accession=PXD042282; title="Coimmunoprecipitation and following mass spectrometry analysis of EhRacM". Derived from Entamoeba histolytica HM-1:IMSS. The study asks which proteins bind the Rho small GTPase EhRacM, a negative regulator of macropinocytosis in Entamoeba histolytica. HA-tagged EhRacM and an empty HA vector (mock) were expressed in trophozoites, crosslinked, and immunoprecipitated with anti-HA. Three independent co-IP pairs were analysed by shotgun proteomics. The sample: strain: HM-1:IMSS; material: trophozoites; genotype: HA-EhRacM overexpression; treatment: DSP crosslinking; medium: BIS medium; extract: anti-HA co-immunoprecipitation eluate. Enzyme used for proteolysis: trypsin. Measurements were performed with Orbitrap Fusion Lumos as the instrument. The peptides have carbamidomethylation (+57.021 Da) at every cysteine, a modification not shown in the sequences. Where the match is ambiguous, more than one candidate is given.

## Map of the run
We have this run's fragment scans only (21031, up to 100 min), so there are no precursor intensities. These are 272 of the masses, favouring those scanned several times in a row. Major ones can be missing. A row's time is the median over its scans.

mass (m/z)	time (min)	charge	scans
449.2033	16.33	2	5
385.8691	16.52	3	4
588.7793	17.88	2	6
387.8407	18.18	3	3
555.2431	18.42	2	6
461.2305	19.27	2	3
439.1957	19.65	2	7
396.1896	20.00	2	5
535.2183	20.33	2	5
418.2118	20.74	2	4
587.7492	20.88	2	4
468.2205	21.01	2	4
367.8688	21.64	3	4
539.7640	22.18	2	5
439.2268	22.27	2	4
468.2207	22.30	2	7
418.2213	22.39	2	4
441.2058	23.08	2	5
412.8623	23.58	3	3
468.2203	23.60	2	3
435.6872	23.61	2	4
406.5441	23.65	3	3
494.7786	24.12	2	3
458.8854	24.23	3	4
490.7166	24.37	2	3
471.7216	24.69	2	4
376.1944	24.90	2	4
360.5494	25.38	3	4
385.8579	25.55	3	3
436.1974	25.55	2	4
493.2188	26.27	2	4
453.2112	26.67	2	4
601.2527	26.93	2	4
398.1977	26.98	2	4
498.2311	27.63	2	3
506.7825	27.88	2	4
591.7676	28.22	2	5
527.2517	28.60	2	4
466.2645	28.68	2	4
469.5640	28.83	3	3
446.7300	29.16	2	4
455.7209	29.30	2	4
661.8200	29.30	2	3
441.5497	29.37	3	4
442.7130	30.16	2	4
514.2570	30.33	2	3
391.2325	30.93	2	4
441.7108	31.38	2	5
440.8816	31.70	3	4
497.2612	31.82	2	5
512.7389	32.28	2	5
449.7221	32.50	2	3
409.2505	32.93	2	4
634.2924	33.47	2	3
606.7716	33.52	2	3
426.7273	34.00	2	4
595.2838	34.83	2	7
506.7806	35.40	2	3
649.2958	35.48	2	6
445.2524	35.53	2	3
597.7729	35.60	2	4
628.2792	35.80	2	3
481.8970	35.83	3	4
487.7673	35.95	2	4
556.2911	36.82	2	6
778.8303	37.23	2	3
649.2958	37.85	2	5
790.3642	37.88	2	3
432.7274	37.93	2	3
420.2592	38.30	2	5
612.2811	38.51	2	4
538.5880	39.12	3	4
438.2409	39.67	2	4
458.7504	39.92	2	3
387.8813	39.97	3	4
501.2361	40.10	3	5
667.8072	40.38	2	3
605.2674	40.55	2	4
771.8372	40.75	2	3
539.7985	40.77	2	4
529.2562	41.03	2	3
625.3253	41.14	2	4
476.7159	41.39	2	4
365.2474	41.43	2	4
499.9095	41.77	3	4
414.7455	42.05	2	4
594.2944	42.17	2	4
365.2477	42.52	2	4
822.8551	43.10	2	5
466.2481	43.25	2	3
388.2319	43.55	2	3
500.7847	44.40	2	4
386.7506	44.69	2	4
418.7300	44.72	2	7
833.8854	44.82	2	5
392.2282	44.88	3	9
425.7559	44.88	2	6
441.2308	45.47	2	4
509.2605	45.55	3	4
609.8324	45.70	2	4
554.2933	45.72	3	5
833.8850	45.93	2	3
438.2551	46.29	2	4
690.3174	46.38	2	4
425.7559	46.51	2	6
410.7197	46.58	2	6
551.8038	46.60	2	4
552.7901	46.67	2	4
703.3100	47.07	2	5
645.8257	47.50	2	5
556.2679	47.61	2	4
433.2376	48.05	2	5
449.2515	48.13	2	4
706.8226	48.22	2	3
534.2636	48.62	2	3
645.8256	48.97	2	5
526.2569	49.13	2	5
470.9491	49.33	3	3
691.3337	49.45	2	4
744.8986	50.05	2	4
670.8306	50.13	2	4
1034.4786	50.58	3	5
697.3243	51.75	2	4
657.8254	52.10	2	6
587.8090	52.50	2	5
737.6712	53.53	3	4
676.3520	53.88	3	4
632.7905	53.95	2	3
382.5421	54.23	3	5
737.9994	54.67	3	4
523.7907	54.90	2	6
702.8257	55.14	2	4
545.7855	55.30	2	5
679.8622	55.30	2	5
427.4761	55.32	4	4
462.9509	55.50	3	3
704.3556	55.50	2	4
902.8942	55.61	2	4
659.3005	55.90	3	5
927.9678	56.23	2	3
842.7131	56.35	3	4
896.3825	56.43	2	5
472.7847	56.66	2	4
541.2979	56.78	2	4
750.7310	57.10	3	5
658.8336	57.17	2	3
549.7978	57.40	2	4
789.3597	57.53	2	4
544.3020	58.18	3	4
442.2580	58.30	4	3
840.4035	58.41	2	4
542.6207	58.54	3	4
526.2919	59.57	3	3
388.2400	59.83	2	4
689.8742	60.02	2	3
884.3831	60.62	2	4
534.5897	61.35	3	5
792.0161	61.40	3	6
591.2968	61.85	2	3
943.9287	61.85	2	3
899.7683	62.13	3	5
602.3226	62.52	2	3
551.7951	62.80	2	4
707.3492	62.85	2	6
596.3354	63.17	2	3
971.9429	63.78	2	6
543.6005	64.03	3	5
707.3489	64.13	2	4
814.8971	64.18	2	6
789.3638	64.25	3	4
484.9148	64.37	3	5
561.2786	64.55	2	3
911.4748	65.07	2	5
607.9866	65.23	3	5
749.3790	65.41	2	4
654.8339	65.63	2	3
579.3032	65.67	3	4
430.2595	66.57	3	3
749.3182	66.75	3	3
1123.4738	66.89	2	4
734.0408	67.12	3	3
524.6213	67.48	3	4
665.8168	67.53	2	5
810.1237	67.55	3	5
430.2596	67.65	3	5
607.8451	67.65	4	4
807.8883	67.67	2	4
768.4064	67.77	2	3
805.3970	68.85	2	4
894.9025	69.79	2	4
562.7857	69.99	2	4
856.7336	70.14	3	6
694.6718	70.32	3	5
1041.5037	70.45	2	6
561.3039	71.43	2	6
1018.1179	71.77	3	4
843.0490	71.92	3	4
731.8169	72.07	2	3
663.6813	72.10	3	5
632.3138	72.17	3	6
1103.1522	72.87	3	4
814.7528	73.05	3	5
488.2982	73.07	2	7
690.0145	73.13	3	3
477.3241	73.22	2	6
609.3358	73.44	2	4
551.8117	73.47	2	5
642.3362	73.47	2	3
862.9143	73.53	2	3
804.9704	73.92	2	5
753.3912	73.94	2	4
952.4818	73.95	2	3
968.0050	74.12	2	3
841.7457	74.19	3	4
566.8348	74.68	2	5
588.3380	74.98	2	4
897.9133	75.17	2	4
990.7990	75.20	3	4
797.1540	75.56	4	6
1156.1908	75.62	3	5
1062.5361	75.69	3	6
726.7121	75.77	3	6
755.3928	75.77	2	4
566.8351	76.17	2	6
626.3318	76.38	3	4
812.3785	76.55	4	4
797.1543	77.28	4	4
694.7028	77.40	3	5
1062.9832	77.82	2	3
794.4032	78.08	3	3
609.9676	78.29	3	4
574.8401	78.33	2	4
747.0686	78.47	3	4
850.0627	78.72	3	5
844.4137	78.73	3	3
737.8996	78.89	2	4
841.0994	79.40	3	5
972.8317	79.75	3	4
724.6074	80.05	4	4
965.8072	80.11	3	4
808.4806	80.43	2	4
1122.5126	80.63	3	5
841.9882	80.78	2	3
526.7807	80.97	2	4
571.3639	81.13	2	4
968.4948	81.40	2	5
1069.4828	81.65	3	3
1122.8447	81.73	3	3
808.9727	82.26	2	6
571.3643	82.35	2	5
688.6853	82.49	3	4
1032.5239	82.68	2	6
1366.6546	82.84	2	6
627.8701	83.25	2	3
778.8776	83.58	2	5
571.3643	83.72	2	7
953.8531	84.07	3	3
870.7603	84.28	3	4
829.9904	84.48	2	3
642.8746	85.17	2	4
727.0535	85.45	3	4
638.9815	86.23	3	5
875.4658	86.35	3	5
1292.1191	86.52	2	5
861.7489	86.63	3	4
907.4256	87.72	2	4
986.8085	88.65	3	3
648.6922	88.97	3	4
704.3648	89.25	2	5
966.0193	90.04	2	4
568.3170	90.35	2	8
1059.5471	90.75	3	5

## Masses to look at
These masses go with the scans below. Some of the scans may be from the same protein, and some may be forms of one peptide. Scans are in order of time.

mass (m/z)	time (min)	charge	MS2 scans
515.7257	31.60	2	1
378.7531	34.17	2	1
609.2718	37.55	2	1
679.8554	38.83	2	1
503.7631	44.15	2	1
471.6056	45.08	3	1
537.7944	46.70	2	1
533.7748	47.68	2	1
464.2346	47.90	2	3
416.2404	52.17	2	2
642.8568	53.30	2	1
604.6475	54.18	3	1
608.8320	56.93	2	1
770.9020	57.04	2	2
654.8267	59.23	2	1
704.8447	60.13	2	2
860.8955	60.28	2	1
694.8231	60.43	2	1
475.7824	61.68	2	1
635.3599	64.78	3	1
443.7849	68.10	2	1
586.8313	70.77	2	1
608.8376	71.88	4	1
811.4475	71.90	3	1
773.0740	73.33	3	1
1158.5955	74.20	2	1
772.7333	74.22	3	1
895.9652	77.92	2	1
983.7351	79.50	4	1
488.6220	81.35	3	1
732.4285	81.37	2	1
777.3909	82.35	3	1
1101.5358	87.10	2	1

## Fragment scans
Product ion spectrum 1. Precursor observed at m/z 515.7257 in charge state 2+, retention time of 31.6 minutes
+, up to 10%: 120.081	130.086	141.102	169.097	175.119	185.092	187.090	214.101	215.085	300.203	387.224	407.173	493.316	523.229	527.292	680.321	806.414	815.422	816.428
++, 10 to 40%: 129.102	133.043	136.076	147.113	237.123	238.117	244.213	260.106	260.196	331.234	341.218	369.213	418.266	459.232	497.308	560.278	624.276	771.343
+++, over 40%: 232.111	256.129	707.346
Top hit: CVFTGSGM[Oxidation]R
Certainty: 99%
Close rivals: n/a
From: Proteasome beta subunit, putative (EHI_174670, C4LZL2)
What each peak is: imm(F) at 120.08, a1 at 133.04, y1 at 175.12, a2 at 232.11, b2 at 260.11, b3 at 407.17, y5-CH4SO at 459.23, y5 at 523.23, y6-CH4SO at 560.28, y6 at 624.28, y7-CH4SO at 707.35, y7 at 771.34, y8-CH4SO at 806.41

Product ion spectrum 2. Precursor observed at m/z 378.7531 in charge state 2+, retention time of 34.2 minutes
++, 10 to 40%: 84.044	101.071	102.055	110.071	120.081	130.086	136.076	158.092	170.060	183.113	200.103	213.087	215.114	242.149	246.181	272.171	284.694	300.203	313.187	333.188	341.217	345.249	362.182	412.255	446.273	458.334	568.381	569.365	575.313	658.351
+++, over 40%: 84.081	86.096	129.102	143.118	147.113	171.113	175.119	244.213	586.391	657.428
Top hit: VAQIVVK
Certainty: 99%
Close rivals: n/a
From: Coatomer subunit beta (EHI_027720, A0A8U0WPC9)
What each peak is: imm(Q-NH3) at 84.04, imm(K-NH3) at 84.08, imm(L/I) at 86.10, imm(Q) at 101.07, y1-H2O at 129.10, y1-NH3 at 130.09, a2 at 143.12, y1 at 147.11, b2 at 171.11, internal-AQ at 200.10, internal-QI at 242.15, y2 at 246.18, internal-AQI at 313.19, internal-QIV at 341.22, y3 at 345.25, b4 at 412.26, y4 at 458.33, y5-NH3 at 569.37, y5 at 586.39, y6 at 657.43

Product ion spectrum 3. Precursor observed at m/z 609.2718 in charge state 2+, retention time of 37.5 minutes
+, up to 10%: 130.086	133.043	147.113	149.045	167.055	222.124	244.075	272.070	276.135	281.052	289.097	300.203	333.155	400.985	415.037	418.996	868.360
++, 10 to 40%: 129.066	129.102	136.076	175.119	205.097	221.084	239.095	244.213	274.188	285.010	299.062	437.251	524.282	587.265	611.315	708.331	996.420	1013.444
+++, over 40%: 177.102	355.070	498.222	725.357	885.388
Top hit: GFQCNSSYVR
Certainty: 99%
Close rivals: n/a
From: Coatomer subunit beta (EHI_027720, A0A8U0WPC9)
What each peak is: imm(C(cam)) at 133.04, imm(Y) at 136.08, y1 at 175.12, a2 at 177.10, b2 at 205.10, y2 at 274.19, internal-FQ at 276.14, internal-QC at 289.10, b3 at 333.16, y3 at 437.25, y8-H2O++ at 498.22, y4 at 524.28, y5 at 611.32, y6-NH3 at 708.33, y6 at 725.36, y7-NH3 at 868.36, y7 at 885.39, y8-NH3 at 996.42, y8 at 1013.44

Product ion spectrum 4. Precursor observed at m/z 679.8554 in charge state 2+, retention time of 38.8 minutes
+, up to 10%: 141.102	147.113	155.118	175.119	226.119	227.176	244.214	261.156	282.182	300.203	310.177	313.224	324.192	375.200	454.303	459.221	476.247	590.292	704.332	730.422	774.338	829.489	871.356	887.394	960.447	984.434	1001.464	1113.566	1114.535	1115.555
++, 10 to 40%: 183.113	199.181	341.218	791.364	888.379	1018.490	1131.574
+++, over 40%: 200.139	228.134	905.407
Top hit: NILLNSNNTNNK
Certainty: 99%
Close rivals: n/a
From: Coatomer subunit beta (EHI_027720, A0A8U0WPC9)
What each peak is: y1 at 147.11, internal-IL-CO at 199.18, a2 at 200.14, internal-IL at 227.18, b2 at 228.13, y2 at 261.16, a3 at 313.22, b3-NH3 at 324.19, b3 at 341.22, y3 at 375.20, b4 at 454.30, y4-NH3 at 459.22, y4 at 476.25, y5 at 590.29, y6 at 704.33, y7-NH3 at 774.34, y7 at 791.36, y8-H2O at 887.39, y8-NH3 at 888.38, y8 at 905.41, y9-NH3 at 1001.46, y9 at 1018.49, y10-H2O at 1113.57, y10 at 1131.57

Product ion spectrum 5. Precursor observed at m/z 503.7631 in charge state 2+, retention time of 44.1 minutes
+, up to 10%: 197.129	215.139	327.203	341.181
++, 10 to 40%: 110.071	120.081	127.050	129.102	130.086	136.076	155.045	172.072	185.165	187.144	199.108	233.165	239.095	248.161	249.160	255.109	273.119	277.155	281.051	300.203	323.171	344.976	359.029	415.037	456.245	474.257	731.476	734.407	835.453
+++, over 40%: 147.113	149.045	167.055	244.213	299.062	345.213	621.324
Top hit: GNTLFEPTK
Certainty: 99%
Close rivals: n/a
From: Coatomer subunit beta (EHI_027720, A0A8U0WPC9)
What each peak is: imm(F) at 120.08, y1-H2O at 129.10, y1-NH3 at 130.09, y1 at 147.11, b2-NH3 at 155.05, b2 at 172.07, y2 at 248.16, b3-H2O at 255.11, b3 at 273.12, y3-H2O at 327.20, y3 at 345.21, y4-H2O at 456.25, y4 at 474.26, y5 at 621.32, y6 at 734.41, y7 at 835.45

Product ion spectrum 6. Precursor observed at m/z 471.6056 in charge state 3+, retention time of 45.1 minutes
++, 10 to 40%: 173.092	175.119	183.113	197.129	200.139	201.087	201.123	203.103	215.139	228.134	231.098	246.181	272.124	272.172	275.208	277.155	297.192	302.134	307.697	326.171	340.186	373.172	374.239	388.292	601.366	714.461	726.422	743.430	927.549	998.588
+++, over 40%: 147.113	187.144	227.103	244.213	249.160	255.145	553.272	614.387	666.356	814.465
Top hit: LTEAALAEPEIKK
Certainty: 99%
Close rivals: n/a
From: Coatomer subunit beta (EHI_027720, A0A8U0WPC9)
What each peak is: y1 at 147.11, a2 at 187.14, b2-H2O at 197.13, b2 at 215.14, internal-EAA at 272.12, y2 at 275.21, internal-TEA at 302.13, y5++ at 307.70, b3-H2O at 326.17, internal-PEI at 340.19, internal-TEAA at 373.17, y3 at 388.29, y5 at 614.39, y6 at 743.43, y7 at 814.47, y8 at 927.55, y9 at 998.59

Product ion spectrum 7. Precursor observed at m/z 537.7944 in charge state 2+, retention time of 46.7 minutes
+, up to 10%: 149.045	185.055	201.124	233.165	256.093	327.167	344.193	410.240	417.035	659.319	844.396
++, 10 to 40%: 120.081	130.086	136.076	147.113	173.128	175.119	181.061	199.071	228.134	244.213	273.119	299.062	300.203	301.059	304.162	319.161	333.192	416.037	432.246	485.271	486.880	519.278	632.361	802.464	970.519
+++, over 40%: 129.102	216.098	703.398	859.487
Top hit: SQGVALSLGDK
Certainty: 99%
Close rivals: n/a
From: Coatomer subunit beta (EHI_027720, A0A8U0WPC9)
What each peak is: y1-H2O at 129.10, y1-NH3 at 130.09, y1 at 147.11, internal-LS-CO at 173.13, b2-NH3 at 199.07, internal-LS at 201.12, b2 at 216.10, internal-GVA at 228.13, b3-NH3 at 256.09, b3 at 273.12, y3 at 319.16, y4 at 432.25, y10-H2O++ at 485.27, y5 at 519.28, y6 at 632.36, y7 at 703.40, y8 at 802.46, y9 at 859.49, y10-NH3 at 970.52

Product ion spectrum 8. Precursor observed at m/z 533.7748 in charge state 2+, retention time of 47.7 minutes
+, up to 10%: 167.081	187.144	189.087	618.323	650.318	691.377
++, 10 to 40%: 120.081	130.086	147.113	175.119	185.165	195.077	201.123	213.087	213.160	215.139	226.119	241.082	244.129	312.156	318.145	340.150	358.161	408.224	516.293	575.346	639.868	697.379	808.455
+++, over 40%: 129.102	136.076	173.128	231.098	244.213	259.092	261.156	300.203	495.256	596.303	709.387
Top hit: EEVLTSFNK
Certainty: 99%
Close rivals: n/a
From: Coatomer subunit beta (EHI_027720, A0A8U0WPC9)
What each peak is: imm(F) at 120.08, y1-H2O at 129.10, y1-NH3 at 130.09, y1 at 147.11, internal-VL-CO at 185.17, internal-LT-CO at 187.14, internal-TS at 189.09, internal-VL at 213.16, internal-LT at 215.14, a2 at 231.10, b2-H2O at 241.08, y2-NH3 at 244.13, b2 at 259.09, y2 at 261.16, b3-H2O at 340.15, b3 at 358.16, y3 at 408.22, y4 at 495.26, y5 at 596.30, y6-H2O at 691.38, y6 at 709.39, y7 at 808.46

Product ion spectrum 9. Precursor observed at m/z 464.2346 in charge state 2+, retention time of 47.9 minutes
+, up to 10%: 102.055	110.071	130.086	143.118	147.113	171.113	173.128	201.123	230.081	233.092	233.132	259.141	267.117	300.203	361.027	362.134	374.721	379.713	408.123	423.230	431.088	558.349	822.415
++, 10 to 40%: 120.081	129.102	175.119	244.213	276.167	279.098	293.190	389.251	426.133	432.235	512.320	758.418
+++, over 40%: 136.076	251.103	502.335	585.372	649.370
Top hit: DYM[Oxidation]ILTR
Certainty: 99%
Close rivals: n/a
From: Proteasome beta subunit, putative (EHI_174670, C4LZL2)
What each peak is: imm(Y) at 136.08, y1 at 175.12, a2 at 251.10, y2-NH3 at 259.14, y2 at 276.17, b2 at 279.10, b3-CH4SO at 362.13, y3 at 389.25, b3-H2O at 408.12, b3 at 426.13, prec-CH4SO++ at 432.24, y4 at 502.34, y5-CH4SO at 585.37, y5 at 649.37

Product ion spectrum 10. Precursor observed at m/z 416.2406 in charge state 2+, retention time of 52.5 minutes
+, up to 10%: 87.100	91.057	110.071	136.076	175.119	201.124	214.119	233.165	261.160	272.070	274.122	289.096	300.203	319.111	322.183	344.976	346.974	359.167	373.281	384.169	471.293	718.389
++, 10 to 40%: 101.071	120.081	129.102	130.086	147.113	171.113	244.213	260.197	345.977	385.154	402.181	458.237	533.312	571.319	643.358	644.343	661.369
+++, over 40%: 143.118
Top hit: GLQCLLK
Certainty: 99%
Close rivals: n/a
From: Coatomer subunit beta (EHI_027720, A0A8U0WPC9)
What each peak is: imm(Q) at 101.07, y1-H2O at 129.10, y1-NH3 at 130.09, a2 at 143.12, y1 at 147.11, b2 at 171.11, y2 at 260.20, internal-CL at 274.12, internal-QC at 289.10, y3 at 373.28, internal-LQC at 402.18, y4 at 533.31, y5-NH3 at 644.34, y5 at 661.37

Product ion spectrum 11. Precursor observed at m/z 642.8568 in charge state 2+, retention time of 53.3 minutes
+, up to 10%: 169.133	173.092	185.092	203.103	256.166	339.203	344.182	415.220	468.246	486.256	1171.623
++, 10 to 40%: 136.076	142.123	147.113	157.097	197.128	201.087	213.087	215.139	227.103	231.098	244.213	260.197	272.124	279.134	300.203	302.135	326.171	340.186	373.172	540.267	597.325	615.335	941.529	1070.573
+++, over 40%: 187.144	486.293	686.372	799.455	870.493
Relative to scan 6, this peptide measures about 128.10 Da lighter. Shared peaks include scan 6's b2 and y1. Shifted by that mass: that scan's y3 to 260.20 (y2 here), y5 to 486.29 (y4 here), y6 to 615.34 (y5 here), y7 to 686.37 (y6 here), y8 to 799.46 (y7 here).
Top hit: LTEAALAEPEIK
Certainty: 99%
Close rivals: n/a
From: Coatomer subunit beta (EHI_027720, A0A8U0WPC9)
What each peak is: y1 at 147.11, internal-EA-CO at 173.09, a2 at 187.14, b2-H2O at 197.13, internal-EA at 201.09, internal-TE-CO at 203.10, internal-TE-H2O at 213.09, b2 at 215.14, internal-EP at 227.10, internal-TE at 231.10, internal-AAL at 256.17, y2 at 260.20, internal-EAA at 272.12, internal-TEA at 302.14, b3-H2O at 326.17, internal-PEI at 340.19, b3 at 344.18, internal-TEAA at 373.17, b4 at 415.22, b5-H2O at 468.25, b5 at 486.26, y4 at 486.29, y5-H2O at 597.33, y5 at 615.34, y6 at 686.37, y7 at 799.46, y8 at 870.49, y9 at 941.53, y10 at 1070.57, y11 at 1171.62

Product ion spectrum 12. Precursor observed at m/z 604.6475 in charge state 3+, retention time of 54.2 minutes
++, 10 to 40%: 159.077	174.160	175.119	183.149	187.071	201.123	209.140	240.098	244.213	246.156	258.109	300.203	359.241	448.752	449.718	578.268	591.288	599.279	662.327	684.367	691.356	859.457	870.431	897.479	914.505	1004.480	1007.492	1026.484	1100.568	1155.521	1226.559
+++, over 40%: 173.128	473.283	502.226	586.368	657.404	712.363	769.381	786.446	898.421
Top hit: DRTEPLGEQEAINIAR
Certainty: 99%
Close rivals: n/a
From: Proteasome beta subunit, putative (EHI_174670, C4LZL2)
What each peak is: internal-GE-CO at 159.08, y1 at 175.12, internal-GE at 187.07, internal-EQ-H2O at 240.10, y2 at 246.16, internal-EQ at 258.11, y3 at 359.24, y8-H2O++ at 448.75, b8++ at 449.72, y4 at 473.28, b4 at 502.23, b10++ at 578.27, y5 at 586.37, b5 at 599.28, y6 at 657.40, a6 at 684.37, b6 at 712.36, b7 at 769.38, y7 at 786.45, a8 at 870.43, y8-NH3 at 897.48, b8 at 898.42, y8 at 914.51, b9 at 1026.48, y10 at 1100.57, b10 at 1155.52, b11 at 1226.56
Likely co-fragmented peptide: HVPQEAM[Oxidation]PTDPNWFK (3+, m/z 604.95): b5 at 591.29, b6 at 662.33, y5 at 691.36, y8 at 1004.48

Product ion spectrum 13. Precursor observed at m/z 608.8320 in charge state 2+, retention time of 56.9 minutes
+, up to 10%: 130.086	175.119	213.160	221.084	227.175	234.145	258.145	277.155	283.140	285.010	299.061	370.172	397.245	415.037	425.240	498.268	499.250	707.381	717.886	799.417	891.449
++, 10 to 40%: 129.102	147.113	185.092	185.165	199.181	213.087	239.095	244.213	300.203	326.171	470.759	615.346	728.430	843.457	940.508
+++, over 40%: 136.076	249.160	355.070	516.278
Top hit: LYPDLVPNASK
Certainty: 99%
Close rivals: n/a
From: Coatomer subunit beta (EHI_027720, A0A8U0WPC9)
What each peak is: y1-H2O at 129.10, y1-NH3 at 130.09, imm(Y) at 136.08, y1 at 147.11, internal-PD-CO at 185.09, internal-LV-CO at 185.17, internal-PD at 213.09, internal-LV at 213.16, y2 at 234.15, a2 at 249.16, b2 at 277.16, internal-PNA at 283.14, internal-PDL at 326.17, internal-PNAS at 370.17, internal-PDLV at 425.24, y9++ at 470.76, y5-H2O at 498.27, y5-NH3 at 499.25, y5 at 516.28, y6 at 615.35, y7 at 728.43, y8 at 843.46, y9 at 940.51

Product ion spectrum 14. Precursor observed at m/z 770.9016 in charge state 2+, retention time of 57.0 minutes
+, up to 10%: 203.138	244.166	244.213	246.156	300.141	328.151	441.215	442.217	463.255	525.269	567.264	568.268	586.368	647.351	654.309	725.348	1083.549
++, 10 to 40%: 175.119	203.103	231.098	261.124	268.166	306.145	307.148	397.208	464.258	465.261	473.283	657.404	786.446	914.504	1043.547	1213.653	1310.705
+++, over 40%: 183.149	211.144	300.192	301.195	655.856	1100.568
Relative to scan 12, this peptide measures about 271.13 Da lighter. The peaks in common include that scan's y1, y2, y4, y5, y6, y7, y8 and y10. Shifted by that mass: that scan's b4 to 231.10 (b2 here), b5 to 328.15 (b3 here).
Top hit: TEPLGEQEAINIAR
Certainty: 99%
Close rivals: n/a
From: Proteasome beta subunit, putative (EHI_174670, C4LZL2)
What each peak is: y1 at 175.12, internal-PL-CO at 183.15, a2 at 203.10, internal-PL at 211.14, b2 at 231.10, y2 at 246.16, internal-PLG at 268.17, b3 at 328.15, internal-EPLG at 397.21, y4 at 473.28, internal-PLGEQ at 525.27, y5 at 586.37, internal-PLGEQE at 654.31, y12++ at 655.86, y6 at 657.40, y7 at 786.45, y8 at 914.50, y9 at 1043.55, y10-NH3 at 1083.55, y10 at 1100.57, y11 at 1213.65, y12 at 1310.71

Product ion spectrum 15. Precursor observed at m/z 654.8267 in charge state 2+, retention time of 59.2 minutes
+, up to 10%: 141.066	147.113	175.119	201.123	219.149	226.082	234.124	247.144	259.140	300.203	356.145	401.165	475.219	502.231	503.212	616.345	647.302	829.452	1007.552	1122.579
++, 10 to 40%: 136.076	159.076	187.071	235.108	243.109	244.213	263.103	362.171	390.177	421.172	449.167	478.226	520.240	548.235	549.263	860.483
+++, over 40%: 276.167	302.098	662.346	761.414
Top hit: GEDFVVIASDTR
Certainty: 99%
Close rivals: n/a
From: Proteasome beta subunit, putative (EHI_174670, C4LZL2)
What each peak is: a2 at 159.08, y1 at 175.12, b2 at 187.07, internal-FV-CO at 219.15, internal-DF-CO at 235.11, internal-FV at 247.14, y2-NH3 at 259.14, internal-DF at 263.10, y2 at 276.17, b3 at 302.10, internal-DFV at 362.17, a4 at 421.17, b4 at 449.17, y4 at 478.23, a5 at 520.24, b5 at 548.24, y5 at 549.26, b6 at 647.30, y6 at 662.35, y7 at 761.41, y8 at 860.48, y9 at 1007.55, y10 at 1122.58

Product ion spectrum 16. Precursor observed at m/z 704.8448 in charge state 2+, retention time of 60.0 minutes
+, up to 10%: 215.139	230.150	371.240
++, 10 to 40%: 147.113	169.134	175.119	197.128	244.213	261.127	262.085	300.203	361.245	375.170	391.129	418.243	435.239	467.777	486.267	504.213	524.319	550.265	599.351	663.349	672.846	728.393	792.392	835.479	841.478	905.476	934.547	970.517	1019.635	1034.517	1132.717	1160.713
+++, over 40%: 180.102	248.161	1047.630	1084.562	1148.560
Top hit: LM[Oxidation]NELEIDM[Oxidation]LR
Certainty: 99%
Close rivals: n/a
From: Coatomer subunit beta (EHI_027720, A0A8U0WPC9)
What each peak is: y1 at 175.12, b2-CH4SO at 197.13, b2 at 261.13, y3-CH4SO at 371.24, b3 at 375.17, internal-M[Oxidation]NE at 391.13, y3 at 435.24, y4-CH4SO at 486.27, b4 at 504.21, y4 at 550.27, y5-CH4SO at 599.35, y5 at 663.35, prec-CH4SO++ at 672.85, y6-CH4SO at 728.39, y6 at 792.39, y7-CH4SO at 841.48, y7 at 905.48, y8-CH4SO at 970.52, y8 at 1034.52, y9-CH4SO at 1084.56, y9 at 1148.56

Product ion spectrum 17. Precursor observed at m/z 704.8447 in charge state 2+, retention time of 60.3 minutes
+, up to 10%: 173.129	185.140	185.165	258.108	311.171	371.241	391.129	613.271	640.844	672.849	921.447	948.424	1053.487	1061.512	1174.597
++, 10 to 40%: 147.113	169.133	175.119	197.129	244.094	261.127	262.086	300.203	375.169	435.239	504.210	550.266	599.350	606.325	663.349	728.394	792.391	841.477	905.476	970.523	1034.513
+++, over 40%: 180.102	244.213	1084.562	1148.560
Same precursor as scan 16 and at about the same time. Shared peaks include that scan's y1, y3, y4, y5, y6, y7, y8 and y9.
Top hit: LM[Oxidation]NELEIDM[Oxidation]LR
Certainty: 99%
Close rivals: n/a
From: Coatomer subunit beta (EHI_027720, A0A8U0WPC9)
What each peak is: y1 at 175.12, b2-CH4SO at 197.13, b2 at 261.13, b3-CH4SO at 311.17, y3-CH4SO at 371.24, b3 at 375.17, internal-M[Oxidation]NE at 391.13, y3 at 435.24, b4 at 504.21, y4 at 550.27, y5-CH4SO at 599.35, y5 at 663.35, prec-CH4SO++ at 672.85, y6-CH4SO at 728.39, y6 at 792.39, y7-CH4SO at 841.48, y7 at 905.48, y8-CH4SO at 970.52, y8 at 1034.51, y9-CH4SO at 1084.56, y9 at 1148.56

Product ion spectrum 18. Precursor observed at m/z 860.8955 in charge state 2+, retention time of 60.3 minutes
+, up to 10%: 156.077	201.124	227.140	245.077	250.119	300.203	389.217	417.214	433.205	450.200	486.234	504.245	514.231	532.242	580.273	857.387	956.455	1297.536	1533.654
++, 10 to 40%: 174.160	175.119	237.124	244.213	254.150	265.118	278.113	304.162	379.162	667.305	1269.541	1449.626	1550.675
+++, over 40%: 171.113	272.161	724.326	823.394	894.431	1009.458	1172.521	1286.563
Top hit: AVTYNYDAVGSFEER
Certainty: 99%
Close rivals: n/a
From: Proteasome beta subunit, putative (EHI_174670, C4LZL2)
What each peak is: b2 at 171.11, y1 at 175.12, internal-VT at 201.12, internal-TY-CO at 237.12, internal-YN-CO at 250.12, b3-H2O at 254.15, internal-TY at 265.12, b3 at 272.16, internal-YN at 278.11, y2 at 304.16, internal-TYN at 379.16, b4-H2O at 417.21, y3 at 433.21, b5-NH3 at 532.24, y4 at 580.27, y5 at 667.31, y6 at 724.33, y7 at 823.39, y8 at 894.43, y9 at 1009.46, y10 at 1172.52, y11-NH3 at 1269.54, y11 at 1286.56, y12 at 1449.63, y13-NH3 at 1533.65, y13 at 1550.68

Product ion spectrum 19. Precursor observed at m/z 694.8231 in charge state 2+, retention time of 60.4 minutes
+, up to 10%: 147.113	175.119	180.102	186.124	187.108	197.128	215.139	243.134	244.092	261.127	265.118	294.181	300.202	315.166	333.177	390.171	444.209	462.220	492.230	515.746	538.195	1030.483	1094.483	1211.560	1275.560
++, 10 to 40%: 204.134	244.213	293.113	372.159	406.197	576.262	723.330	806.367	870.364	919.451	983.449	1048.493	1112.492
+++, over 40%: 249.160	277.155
Top hit: LYELM[Oxidation]FNEEGK
Certainty: 99%
Close rivals: n/a
From: Coatomer subunit beta (EHI_027720, A0A8U0WPC9)
What each peak is: y1 at 147.11, y2-H2O at 186.12, y2-NH3 at 187.11, y2 at 204.13, internal-EL-CO at 215.14, internal-EL at 243.13, internal-NE at 244.09, a2 at 249.16, internal-LM[Oxidation] at 261.13, internal-YE-CO at 265.12, b2 at 277.16, internal-YE at 293.11, y3-H2O at 315.17, y3 at 333.18, internal-ELM[Oxidation]-H2O at 372.16, internal-ELM[Oxidation] at 390.17, b3 at 406.20, y4-H2O at 444.21, y4 at 462.22, y8++ at 492.23, internal-M[Oxidation]FNE at 538.20, y5 at 576.26, y6 at 723.33, y7-CH4SO at 806.37, y7 at 870.36, y8-CH4SO at 919.45, y8 at 983.45, y9-CH4SO at 1048.49, y9-H2O at 1094.48, y9 at 1112.49, y10-CH4SO at 1211.56, y10 at 1275.56

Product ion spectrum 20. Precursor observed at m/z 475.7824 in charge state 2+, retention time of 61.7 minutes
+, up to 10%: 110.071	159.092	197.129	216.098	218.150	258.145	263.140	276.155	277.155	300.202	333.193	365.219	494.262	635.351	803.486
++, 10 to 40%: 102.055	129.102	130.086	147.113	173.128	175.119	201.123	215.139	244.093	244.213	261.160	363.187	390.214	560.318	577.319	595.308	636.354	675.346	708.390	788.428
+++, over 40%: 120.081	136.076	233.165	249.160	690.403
Top hit: FILTISEK
Certainty: 95%
Close rivals: n/a
From: Coatomer subunit beta (EHI_027720, A0A8U0WPC9)
What each peak is: imm(E) at 102.06, imm(F) at 120.08, y1-H2O at 129.10, y1-NH3 at 130.09, y1 at 147.11, internal-IS-CO at 173.13, internal-LT-H2O at 197.13, internal-IS at 201.12, internal-LT at 215.14, a2 at 233.17, y2-H2O at 258.15, b2 at 261.16, y2 at 276.16, y3 at 363.19, y5 at 577.32, y6 at 690.40, y7 at 803.49

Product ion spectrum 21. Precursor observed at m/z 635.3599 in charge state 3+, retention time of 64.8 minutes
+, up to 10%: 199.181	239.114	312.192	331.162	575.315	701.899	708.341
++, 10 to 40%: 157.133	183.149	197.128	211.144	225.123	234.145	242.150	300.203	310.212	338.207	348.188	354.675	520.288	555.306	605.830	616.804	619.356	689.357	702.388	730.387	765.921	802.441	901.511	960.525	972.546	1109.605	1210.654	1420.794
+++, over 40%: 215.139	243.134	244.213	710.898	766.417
Top hit: ELIQPLTHAVINNINSK
Certainty: 99%
Close rivals: n/a
From: Coatomer subunit beta (EHI_027720, A0A8U0WPC9)
What each peak is: internal-PL-CO at 183.15, internal-PL at 211.14, a2 at 215.14, b2-H2O at 225.12, y2 at 234.15, internal-TH at 239.11, internal-IQ at 242.15, b2 at 243.13, internal-PLT at 312.19, y3-NH3 at 331.16, b3-H2O at 338.21, y3 at 348.19, internal-PLTHA at 520.29, y10++ at 555.31, y5 at 575.32, y11++ at 605.83, internal-PLTHAV at 619.36, y6 at 689.36, y13-H2O++ at 701.90, y13-NH3++ at 702.39, y13++ at 710.90, y14-H2O++ at 765.92, y14-NH3++ at 766.42, y7 at 802.44, y8 at 901.51, y9 at 972.55, y10 at 1109.61, y11 at 1210.65, y13 at 1420.79

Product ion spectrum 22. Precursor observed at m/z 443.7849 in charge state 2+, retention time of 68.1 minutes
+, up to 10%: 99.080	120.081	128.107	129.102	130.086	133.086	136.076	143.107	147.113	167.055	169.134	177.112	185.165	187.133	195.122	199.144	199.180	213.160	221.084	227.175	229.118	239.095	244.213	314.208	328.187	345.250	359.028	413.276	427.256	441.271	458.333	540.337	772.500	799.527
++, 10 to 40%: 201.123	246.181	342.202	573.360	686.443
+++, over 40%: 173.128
Top hit: SLIDIVVK
Certainty: 99%
Close rivals: n/a
From: Coatomer subunit beta (EHI_027720, A0A8U0WPC9)
What each peak is: y1-H2O at 129.10, y1-NH3 at 130.09, y1 at 147.11, a2 at 173.13, internal-IV-CO at 185.17, internal-VV at 199.14, internal-LI-CO at 199.18, b2 at 201.12, internal-IV at 213.16, internal-LI at 227.18, internal-ID at 229.12, y2 at 246.18, b3 at 314.21, internal-DIV at 328.19, internal-LID at 342.20, y3 at 345.25, internal-DIVV at 427.26, internal-IDIV at 441.27, y4 at 458.33, y5 at 573.36, y6 at 686.44, y7 at 799.53

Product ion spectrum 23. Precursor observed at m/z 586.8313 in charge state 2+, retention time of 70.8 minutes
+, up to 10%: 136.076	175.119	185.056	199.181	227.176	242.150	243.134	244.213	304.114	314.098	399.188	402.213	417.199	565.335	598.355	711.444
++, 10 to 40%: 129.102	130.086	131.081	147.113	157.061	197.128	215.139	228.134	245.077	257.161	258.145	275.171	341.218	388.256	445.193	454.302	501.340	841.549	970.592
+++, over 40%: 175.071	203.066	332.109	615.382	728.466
Top hit: SDEILNLLQK
Certainty: 99%
Close rivals: n/a
From: Coatomer subunit beta (EHI_027720, A0A8U0WPC9)
What each peak is: y1-H2O at 129.10, y1-NH3 at 130.09, y1 at 147.11, a2 at 175.07, b2-H2O at 185.06, internal-IL-CO at 199.18, b2 at 203.07, internal-EI-CO at 215.14, internal-IL at 227.18, internal-LN at 228.13, internal-LQ at 242.15, internal-EI at 243.13, internal-DE at 245.08, y2-H2O at 257.16, y2-NH3 at 258.15, y2 at 275.17, a3 at 304.11, b3-H2O at 314.10, b3 at 332.11, internal-ILN at 341.22, y3 at 388.26, a4 at 417.20, b4 at 445.19, internal-ILNL at 454.30, y4 at 501.34, y5-NH3 at 598.36, y5 at 615.38, y6-NH3 at 711.44, y6 at 728.47, y7 at 841.55, y8 at 970.59

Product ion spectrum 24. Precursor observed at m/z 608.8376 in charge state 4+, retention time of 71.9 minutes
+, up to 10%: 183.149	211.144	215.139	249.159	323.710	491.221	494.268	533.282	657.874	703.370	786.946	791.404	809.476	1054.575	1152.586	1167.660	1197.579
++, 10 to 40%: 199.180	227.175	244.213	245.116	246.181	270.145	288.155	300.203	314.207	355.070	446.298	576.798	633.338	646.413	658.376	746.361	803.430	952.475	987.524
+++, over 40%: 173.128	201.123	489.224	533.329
Top hit: SILLEEDKSHILSGTYISSIVK
Certainty: 90%
Close rivals: n/a
From: Coatomer subunit beta (EHI_027720, A0A8U0WPC9)
What each peak is: a2 at 173.13, internal-IL-CO at 199.18, b2 at 201.12, y4-NH3++ at 215.14, internal-IL at 227.18, y2 at 246.18, internal-ISS-H2O at 270.15, internal-ISS at 288.16, b3 at 314.21, y6++ at 323.71, y4 at 446.30, y5 at 533.33, b10++ at 576.80, b11++ at 633.34, y6 at 646.41, b15-H2O++ at 803.43, y7 at 809.48, y10 at 1054.58, b10 at 1152.59, y11 at 1167.66

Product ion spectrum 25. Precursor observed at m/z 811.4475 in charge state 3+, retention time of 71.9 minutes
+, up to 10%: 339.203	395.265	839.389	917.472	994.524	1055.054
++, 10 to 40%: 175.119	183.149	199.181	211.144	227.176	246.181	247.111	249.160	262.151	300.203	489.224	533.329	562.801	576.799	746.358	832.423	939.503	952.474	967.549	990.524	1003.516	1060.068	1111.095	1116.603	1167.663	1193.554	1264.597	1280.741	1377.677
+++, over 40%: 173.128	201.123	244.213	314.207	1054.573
Same neutral mass as scan 24, in a different charge state and at about the same time. Shared peaks include scan 24's b2, b3, b10++, y2, y5, y10 and y11.
Top hit: SILLEEDKSHILSGTYISSIVK
Certainty: 90%
Close rivals: n/a
From: Coatomer subunit beta (EHI_027720, A0A8U0WPC9)
What each peak is: a2 at 173.13, internal-IL-CO at 199.18, b2 at 201.12, internal-IL at 227.18, y2 at 246.18, b3 at 314.21, y5 at 533.33, b10++ at 576.80, y9 at 967.55, y18-H2O++ at 994.52, y18++ at 1003.52, y10 at 1054.57, y19++ at 1060.07, y20++ at 1116.60, y11 at 1167.66, y12 at 1280.74

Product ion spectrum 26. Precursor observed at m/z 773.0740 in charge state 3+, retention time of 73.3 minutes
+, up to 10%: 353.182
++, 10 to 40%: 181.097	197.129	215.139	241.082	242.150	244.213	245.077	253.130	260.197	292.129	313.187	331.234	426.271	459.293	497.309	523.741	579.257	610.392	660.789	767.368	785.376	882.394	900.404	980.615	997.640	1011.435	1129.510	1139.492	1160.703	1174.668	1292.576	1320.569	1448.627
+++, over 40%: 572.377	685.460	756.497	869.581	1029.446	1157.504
Top hit: ELQREEDEQYQLAILQAIK
Certainty: 99%
Close rivals: n/a
From: Coatomer subunit beta (EHI_027720, A0A8U0WPC9)
What each peak is: a2 at 215.14, internal-LQ at 242.15, internal-ED at 245.08, y2 at 260.20, internal-QY at 292.13, internal-QLA at 313.19, y3 at 331.23, b3-H2O at 353.18, internal-QLAI at 426.27, y4 at 459.29, y5 at 572.38, b9++ at 579.26, b10++ at 660.79, y6 at 685.46, y7 at 756.50, b6-H2O at 767.37, b6 at 785.38, y8 at 869.58, b7-H2O at 882.39, b7 at 900.40, y9-NH3 at 980.62, y9 at 997.64, b8-H2O at 1011.44, b8 at 1029.45, a9 at 1129.51, b9-H2O at 1139.49, b9 at 1157.50, y10 at 1160.70, a10 at 1292.58, b10 at 1320.57, b11 at 1448.63

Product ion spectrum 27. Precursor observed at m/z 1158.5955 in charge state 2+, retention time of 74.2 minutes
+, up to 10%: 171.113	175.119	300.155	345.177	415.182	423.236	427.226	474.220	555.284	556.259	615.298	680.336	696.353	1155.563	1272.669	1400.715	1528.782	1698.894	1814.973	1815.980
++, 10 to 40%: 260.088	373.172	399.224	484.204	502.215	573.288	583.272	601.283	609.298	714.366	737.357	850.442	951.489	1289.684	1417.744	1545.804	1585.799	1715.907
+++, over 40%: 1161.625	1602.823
Top hit: SDGLEVIGQQQPLTLGAGEFTR
Certainty: 99%
Close rivals: n/a
From: Coatomer subunit beta (EHI_027720, A0A8U0WPC9)
What each peak is: internal-GL at 171.11, y1 at 175.12, b3 at 260.09, internal-GLE at 300.16, a4 at 345.18, b4 at 373.17, internal-GLEV at 399.22, internal-DGLE at 415.18, y3 at 423.24, a5 at 474.22, b5-H2O at 484.20, b5 at 502.22, a6 at 573.29, b6-H2O at 583.27, b6 at 601.28, y5 at 609.30, y6 at 680.34, b7-H2O at 696.35, b7 at 714.37, y7 at 737.36, y8 at 850.44, y9 at 951.49, b11 at 1155.56, y11 at 1161.63, y12-NH3 at 1272.67, y12 at 1289.68, y13-NH3 at 1400.72, y13 at 1417.74, y14-NH3 at 1528.78, y14 at 1545.80, y15-NH3 at 1585.80, y15 at 1602.82, y16-NH3 at 1698.89, y16 at 1715.91, y17 at 1814.97, y17 iso1 at 1815.98

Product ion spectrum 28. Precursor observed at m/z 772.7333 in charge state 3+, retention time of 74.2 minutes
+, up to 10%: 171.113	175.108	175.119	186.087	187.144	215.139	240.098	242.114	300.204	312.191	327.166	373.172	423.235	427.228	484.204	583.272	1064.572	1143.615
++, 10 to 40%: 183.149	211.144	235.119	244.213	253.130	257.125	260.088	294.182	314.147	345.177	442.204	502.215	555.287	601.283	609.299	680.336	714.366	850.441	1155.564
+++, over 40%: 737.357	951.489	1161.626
The same neutral mass as scan 27, at another charge and at about the same time. The peaks in common include scan 27's y1, y3, y5, y6, y7, y8, y9 and y11.
Top hit: SDGLEVIGQQQPLTLGAGEFTR
Certainty: 99%
Close rivals: n/a
From: Coatomer subunit beta (EHI_027720, A0A8U0WPC9)
What each peak is: internal-GL at 171.11, y1 at 175.12, internal-PL-CO at 183.15, internal-GQ at 186.09, internal-LT-CO at 187.14, internal-PL at 211.14, internal-LT at 215.14, internal-QQ at 257.13, b3 at 260.09, internal-PLT-H2O at 294.18, internal-PLT at 312.19, internal-GQQ at 314.15, a4 at 345.18, b4 at 373.17, y3 at 423.24, internal-IGQQ at 427.23, internal-GQQQ at 442.20, b5-H2O at 484.20, b5 at 502.22, b6-H2O at 583.27, b6 at 601.28, y5 at 609.30, y6 at 680.34, b7 at 714.37, y7 at 737.36, y8 at 850.44, y9 at 951.49, y10 at 1064.57, y11-H2O at 1143.62, b11 at 1155.56, y11 at 1161.63

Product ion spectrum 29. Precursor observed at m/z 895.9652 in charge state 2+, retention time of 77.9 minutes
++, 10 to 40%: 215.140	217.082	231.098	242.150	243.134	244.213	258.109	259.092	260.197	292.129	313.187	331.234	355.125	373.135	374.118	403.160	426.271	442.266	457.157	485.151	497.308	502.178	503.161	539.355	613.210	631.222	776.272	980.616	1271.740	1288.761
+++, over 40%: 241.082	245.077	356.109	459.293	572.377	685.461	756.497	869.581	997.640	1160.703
Against scan 26, this peptide measures about 526.28 Da lighter. Shared peaks include that scan's y3, y4, y5, y6, y7, y8, y9 and y10. Moved by the same mass: that scan's b6 to 259.09 (b2 here), b7 to 374.12 (b3 here), b8 to 503.16 (b4 here), b9 to 631.22 (b5 here).
Top hit: EEDEQYQLAILQAIK
Certainty: 99%
Close rivals: n/a
From: Coatomer subunit beta (EHI_027720, A0A8U0WPC9)
What each peak is: internal-ED-CO at 217.08, a2 at 231.10, b2-H2O at 241.08, internal-QL at 242.15, internal-ED at 245.08, internal-EQ at 258.11, b2 at 259.09, y2 at 260.20, internal-QY at 292.13, internal-QLA at 313.19, y3 at 331.23, internal-DEQ-H2O at 355.13, b3-H2O at 356.11, internal-DEQ at 373.14, b3 at 374.12, internal-QLAI at 426.27, y4-NH3 at 442.27, y4 at 459.29, b4-H2O at 485.15, internal-EDEQ at 502.18, b4 at 503.16, y5 at 572.38, b5-H2O at 613.21, b5 at 631.22, y6 at 685.46, y7 at 756.50, b6-H2O at 776.27, y8 at 869.58, y9-NH3 at 980.62, y9 at 997.64, y10 at 1160.70, y11-NH3 at 1271.74, y11 at 1288.76

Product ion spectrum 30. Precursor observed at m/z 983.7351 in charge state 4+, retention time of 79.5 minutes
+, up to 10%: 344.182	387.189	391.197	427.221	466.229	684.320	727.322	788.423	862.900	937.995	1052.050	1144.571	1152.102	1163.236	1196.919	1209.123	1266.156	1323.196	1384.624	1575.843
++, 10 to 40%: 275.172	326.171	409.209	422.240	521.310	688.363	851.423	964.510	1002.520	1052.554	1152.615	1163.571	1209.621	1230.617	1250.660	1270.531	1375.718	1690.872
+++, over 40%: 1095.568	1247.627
Top hit: EITTGSSDNHM[Oxidation]VLNNISVEALDSIKPADISQDVFQK
Certainty: 99%
Close rivals: n/a
From: Coatomer subunit beta (EHI_027720, A0A8U0WPC9)
What each peak is: y2 at 275.17, b3-H2O at 326.17, b3 at 344.18, internal-SVEA at 387.19, y3 at 422.24, b4-H2O at 427.22, y4 at 521.31, y12++ at 688.36, y14++ at 788.42, y7 at 851.42, b16-H2O++ at 862.90, y17++ at 938.00, y8 at 964.51, y18++ at 1002.52, y19++ at 1052.05, y19++ iso1 at 1052.55, y20++ at 1095.57, y21++ at 1152.10, y32+++ at 1163.24, y32+++ iso1 at 1163.57, y33+++ at 1196.92, y22++ at 1209.12, y22++ iso1 at 1209.62, y34+++ at 1230.62, y11 at 1247.63, y23++ at 1266.16, b12-H2O at 1270.53, y12 at 1375.72, y14 at 1575.84, y15 at 1690.87

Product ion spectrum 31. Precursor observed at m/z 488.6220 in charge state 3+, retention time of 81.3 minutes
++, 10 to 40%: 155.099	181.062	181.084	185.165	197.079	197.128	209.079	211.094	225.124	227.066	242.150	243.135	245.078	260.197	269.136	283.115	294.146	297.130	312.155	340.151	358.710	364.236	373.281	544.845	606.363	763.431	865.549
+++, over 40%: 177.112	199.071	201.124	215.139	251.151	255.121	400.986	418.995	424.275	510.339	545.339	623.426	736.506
Top hit: EDIQLELLHLIK
Certainty: 99%
Close rivals: n/a
From: Coatomer subunit beta (EHI_027720, A0A8U0WPC9)
What each peak is: b2-H2O at 227.07, b2 at 245.08, y2 at 260.20, b3-H2O at 340.15, internal-LLH at 364.24, y3 at 373.28, y7-H2O++ at 424.28, y4 at 510.34, y9-H2O++ at 544.85, y9-NH3++ at 545.34, y5 at 623.43, y6 at 736.51, y7 at 865.55

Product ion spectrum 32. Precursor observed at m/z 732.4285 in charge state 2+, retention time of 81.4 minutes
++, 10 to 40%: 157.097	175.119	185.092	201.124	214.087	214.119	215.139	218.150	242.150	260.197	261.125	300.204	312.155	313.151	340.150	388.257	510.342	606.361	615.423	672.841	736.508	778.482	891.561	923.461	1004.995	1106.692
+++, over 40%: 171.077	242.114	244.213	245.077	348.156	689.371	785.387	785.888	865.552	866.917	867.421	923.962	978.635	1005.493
Same neutral mass as scan 31, in a different charge state and at about the same time. Recurring here: that scan's b2, y2, y4, y6 and y7.
Top hit: EDIQLELLHLIK
Certainty: 99%
Close rivals: n/a
From: Coatomer subunit beta (EHI_027720, A0A8U0WPC9)
What each peak is: b2 at 245.08, y2 at 260.20, b3-H2O at 340.15, y4 at 510.34, y6 at 736.51, y7 at 865.55, y8 at 978.64, y9 at 1106.69

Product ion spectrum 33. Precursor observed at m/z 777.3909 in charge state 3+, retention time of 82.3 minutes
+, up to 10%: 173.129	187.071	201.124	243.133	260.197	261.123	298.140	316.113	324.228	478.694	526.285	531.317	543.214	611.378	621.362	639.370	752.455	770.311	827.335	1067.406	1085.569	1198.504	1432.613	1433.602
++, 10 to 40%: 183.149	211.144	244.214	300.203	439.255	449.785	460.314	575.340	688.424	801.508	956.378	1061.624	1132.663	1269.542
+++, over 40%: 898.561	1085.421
Top hit: KYSCSGSGEELAYPLLDSLLK
Certainty: 99%
Close rivals: n/a
From: Proteasome beta subunit, putative (EHI_174670, C4LZL2)
What each peak is: internal-SL-CO at 173.13, internal-PL-CO at 183.15, internal-GE at 187.07, internal-SL at 201.12, internal-PL at 211.14, internal-EL at 243.13, y2 at 260.20, internal-YP at 261.12, internal-GEE at 316.11, internal-PLL at 324.23, internal-PLLD at 439.26, y8++ at 449.79, y4 at 460.31, b9++ at 478.69, internal-PLLDS at 526.29, y9++ at 531.32, b10++ at 543.21, y5 at 575.34, internal-PLLDSL at 639.37, y6 at 688.42, b7 at 770.31, y7 at 801.51, b8 at 827.34, y8 at 898.56, b9 at 956.38, y9 at 1061.62, b10-H2O at 1067.41, b10 at 1085.42, y10 at 1132.66, b11 at 1198.50, b12 at 1269.54, b13 at 1432.61

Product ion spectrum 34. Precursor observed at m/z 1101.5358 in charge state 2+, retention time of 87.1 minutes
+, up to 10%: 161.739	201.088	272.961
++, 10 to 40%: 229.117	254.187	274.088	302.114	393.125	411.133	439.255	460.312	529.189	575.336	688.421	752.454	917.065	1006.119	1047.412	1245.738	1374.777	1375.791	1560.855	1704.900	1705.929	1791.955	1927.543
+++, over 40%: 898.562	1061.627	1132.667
Compared with scan 33, the neutral mass is about 128.09 Da lighter. Recurring here: that scan's y4, y5, y6, y8, y9 and y10.
Top hit: YSCSGSGEELAYPLLDSLLK
Certainty: 99%
Close rivals: n/a
From: Proteasome beta subunit, putative (EHI_174670, C4LZL2)
What each peak is: internal-LD at 229.12, b3-H2O at 393.13, b3 at 411.13, internal-PLLD at 439.26, y4 at 460.31, y5 at 575.34, y6 at 688.42, y8 at 898.56, y9 at 1061.63, y10 at 1132.67, y11 at 1245.74, y12 at 1374.78, y12 iso1 at 1375.79, y14 at 1560.86, y16 at 1704.90, y17 at 1791.96

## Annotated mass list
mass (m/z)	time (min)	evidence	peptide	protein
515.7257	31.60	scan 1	CVFTGSGM[Oxidation]R	Proteasome beta subunit, putative (C4LZL2)
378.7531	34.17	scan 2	VAQIVVK	Coatomer subunit beta (A0A8U0WPC9)
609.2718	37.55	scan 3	GFQCNSSYVR	Coatomer subunit beta (A0A8U0WPC9)
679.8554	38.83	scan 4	NILLNSNNTNNK	Coatomer subunit beta (A0A8U0WPC9)
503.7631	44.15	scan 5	GNTLFEPTK	Coatomer subunit beta (A0A8U0WPC9)
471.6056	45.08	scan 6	LTEAALAEPEIKK	Coatomer subunit beta (A0A8U0WPC9)
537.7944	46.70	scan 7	SQGVALSLGDK	Coatomer subunit beta (A0A8U0WPC9)
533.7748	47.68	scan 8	EEVLTSFNK	Coatomer subunit beta (A0A8U0WPC9)
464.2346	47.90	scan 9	DYM[Oxidation]ILTR	Proteasome beta subunit, putative (C4LZL2)
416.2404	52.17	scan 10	GLQCLLK	Coatomer subunit beta (A0A8U0WPC9)
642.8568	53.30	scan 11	LTEAALAEPEIK	Coatomer subunit beta (A0A8U0WPC9)
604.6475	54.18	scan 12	DRTEPLGEQEAINIAR	Proteasome beta subunit, putative (C4LZL2)
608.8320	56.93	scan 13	LYPDLVPNASK	Coatomer subunit beta (A0A8U0WPC9)
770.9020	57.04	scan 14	TEPLGEQEAINIAR	Proteasome beta subunit, putative (C4LZL2)
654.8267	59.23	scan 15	GEDFVVIASDTR	Proteasome beta subunit, putative (C4LZL2)
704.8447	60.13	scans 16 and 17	LM[Oxidation]NELEIDM[Oxidation]LR	Coatomer subunit beta (A0A8U0WPC9)
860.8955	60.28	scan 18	AVTYNYDAVGSFEER	Proteasome beta subunit, putative (C4LZL2)
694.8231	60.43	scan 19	LYELM[Oxidation]FNEEGK	Coatomer subunit beta (A0A8U0WPC9)
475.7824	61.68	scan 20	FILTISEK	Coatomer subunit beta (A0A8U0WPC9)
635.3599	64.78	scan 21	ELIQPLTHAVINNINSK	Coatomer subunit beta (A0A8U0WPC9)
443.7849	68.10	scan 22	SLIDIVVK	Coatomer subunit beta (A0A8U0WPC9)
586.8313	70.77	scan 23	SDEILNLLQK	Coatomer subunit beta (A0A8U0WPC9)
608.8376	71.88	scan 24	SILLEEDKSHILSGTYISSIVK	Coatomer subunit beta (A0A8U0WPC9)
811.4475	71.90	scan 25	SILLEEDKSHILSGTYISSIVK	Coatomer subunit beta (A0A8U0WPC9)
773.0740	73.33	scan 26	ELQREEDEQYQLAILQAIK	Coatomer subunit beta (A0A8U0WPC9)
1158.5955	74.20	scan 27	SDGLEVIGQQQPLTLGAGEFTR	Coatomer subunit beta (A0A8U0WPC9)
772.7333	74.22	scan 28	SDGLEVIGQQQPLTLGAGEFTR	Coatomer subunit beta (A0A8U0WPC9)
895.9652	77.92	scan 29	EEDEQYQLAILQAIK	Coatomer subunit beta (A0A8U0WPC9)
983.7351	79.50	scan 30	EITTGSSDNHM[Oxidation]VLNNISVEALDSIKPADISQDVFQK	Coatomer subunit beta (A0A8U0WPC9)
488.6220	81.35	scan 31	EDIQLELLHLIK	Coatomer subunit beta (A0A8U0WPC9)
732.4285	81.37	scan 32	EDIQLELLHLIK	Coatomer subunit beta (A0A8U0WPC9)
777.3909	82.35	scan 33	KYSCSGSGEELAYPLLDSLLK	Proteasome beta subunit, putative (C4LZL2)
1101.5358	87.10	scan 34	YSCSGSGEELAYPLLDSLLK	Proteasome beta subunit, putative (C4LZL2)

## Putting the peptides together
- Scans 1, 9, 12, 14, 15, 18, 33 and 34: 8 peptides of Proteasome beta subunit, putative (EHI_174670, C4LZL2). These scans cover residues 36-47, 51-57, 69-77 and 138-189 of its 226 residues.
- Scans 2, 3, 4, 5, 6, 7, 8, 10, 11, 13, 16, 17, 19, 20, 21, 22, 23, 24, 25, 26, 27, 28, 29, 30, 31 and 32: 22 peptides of Coatomer subunit beta (EHI_027720, A0A8U0WPC9). These scans cover residues 16-25, 115-139, 157-167, 213-224, 276-283, 307-327, 330-336, 353-371, 408-419, 455-496, 501-509, 517-523, 551-563, 655-676, 703-738 and 824-834 of its 843 residues.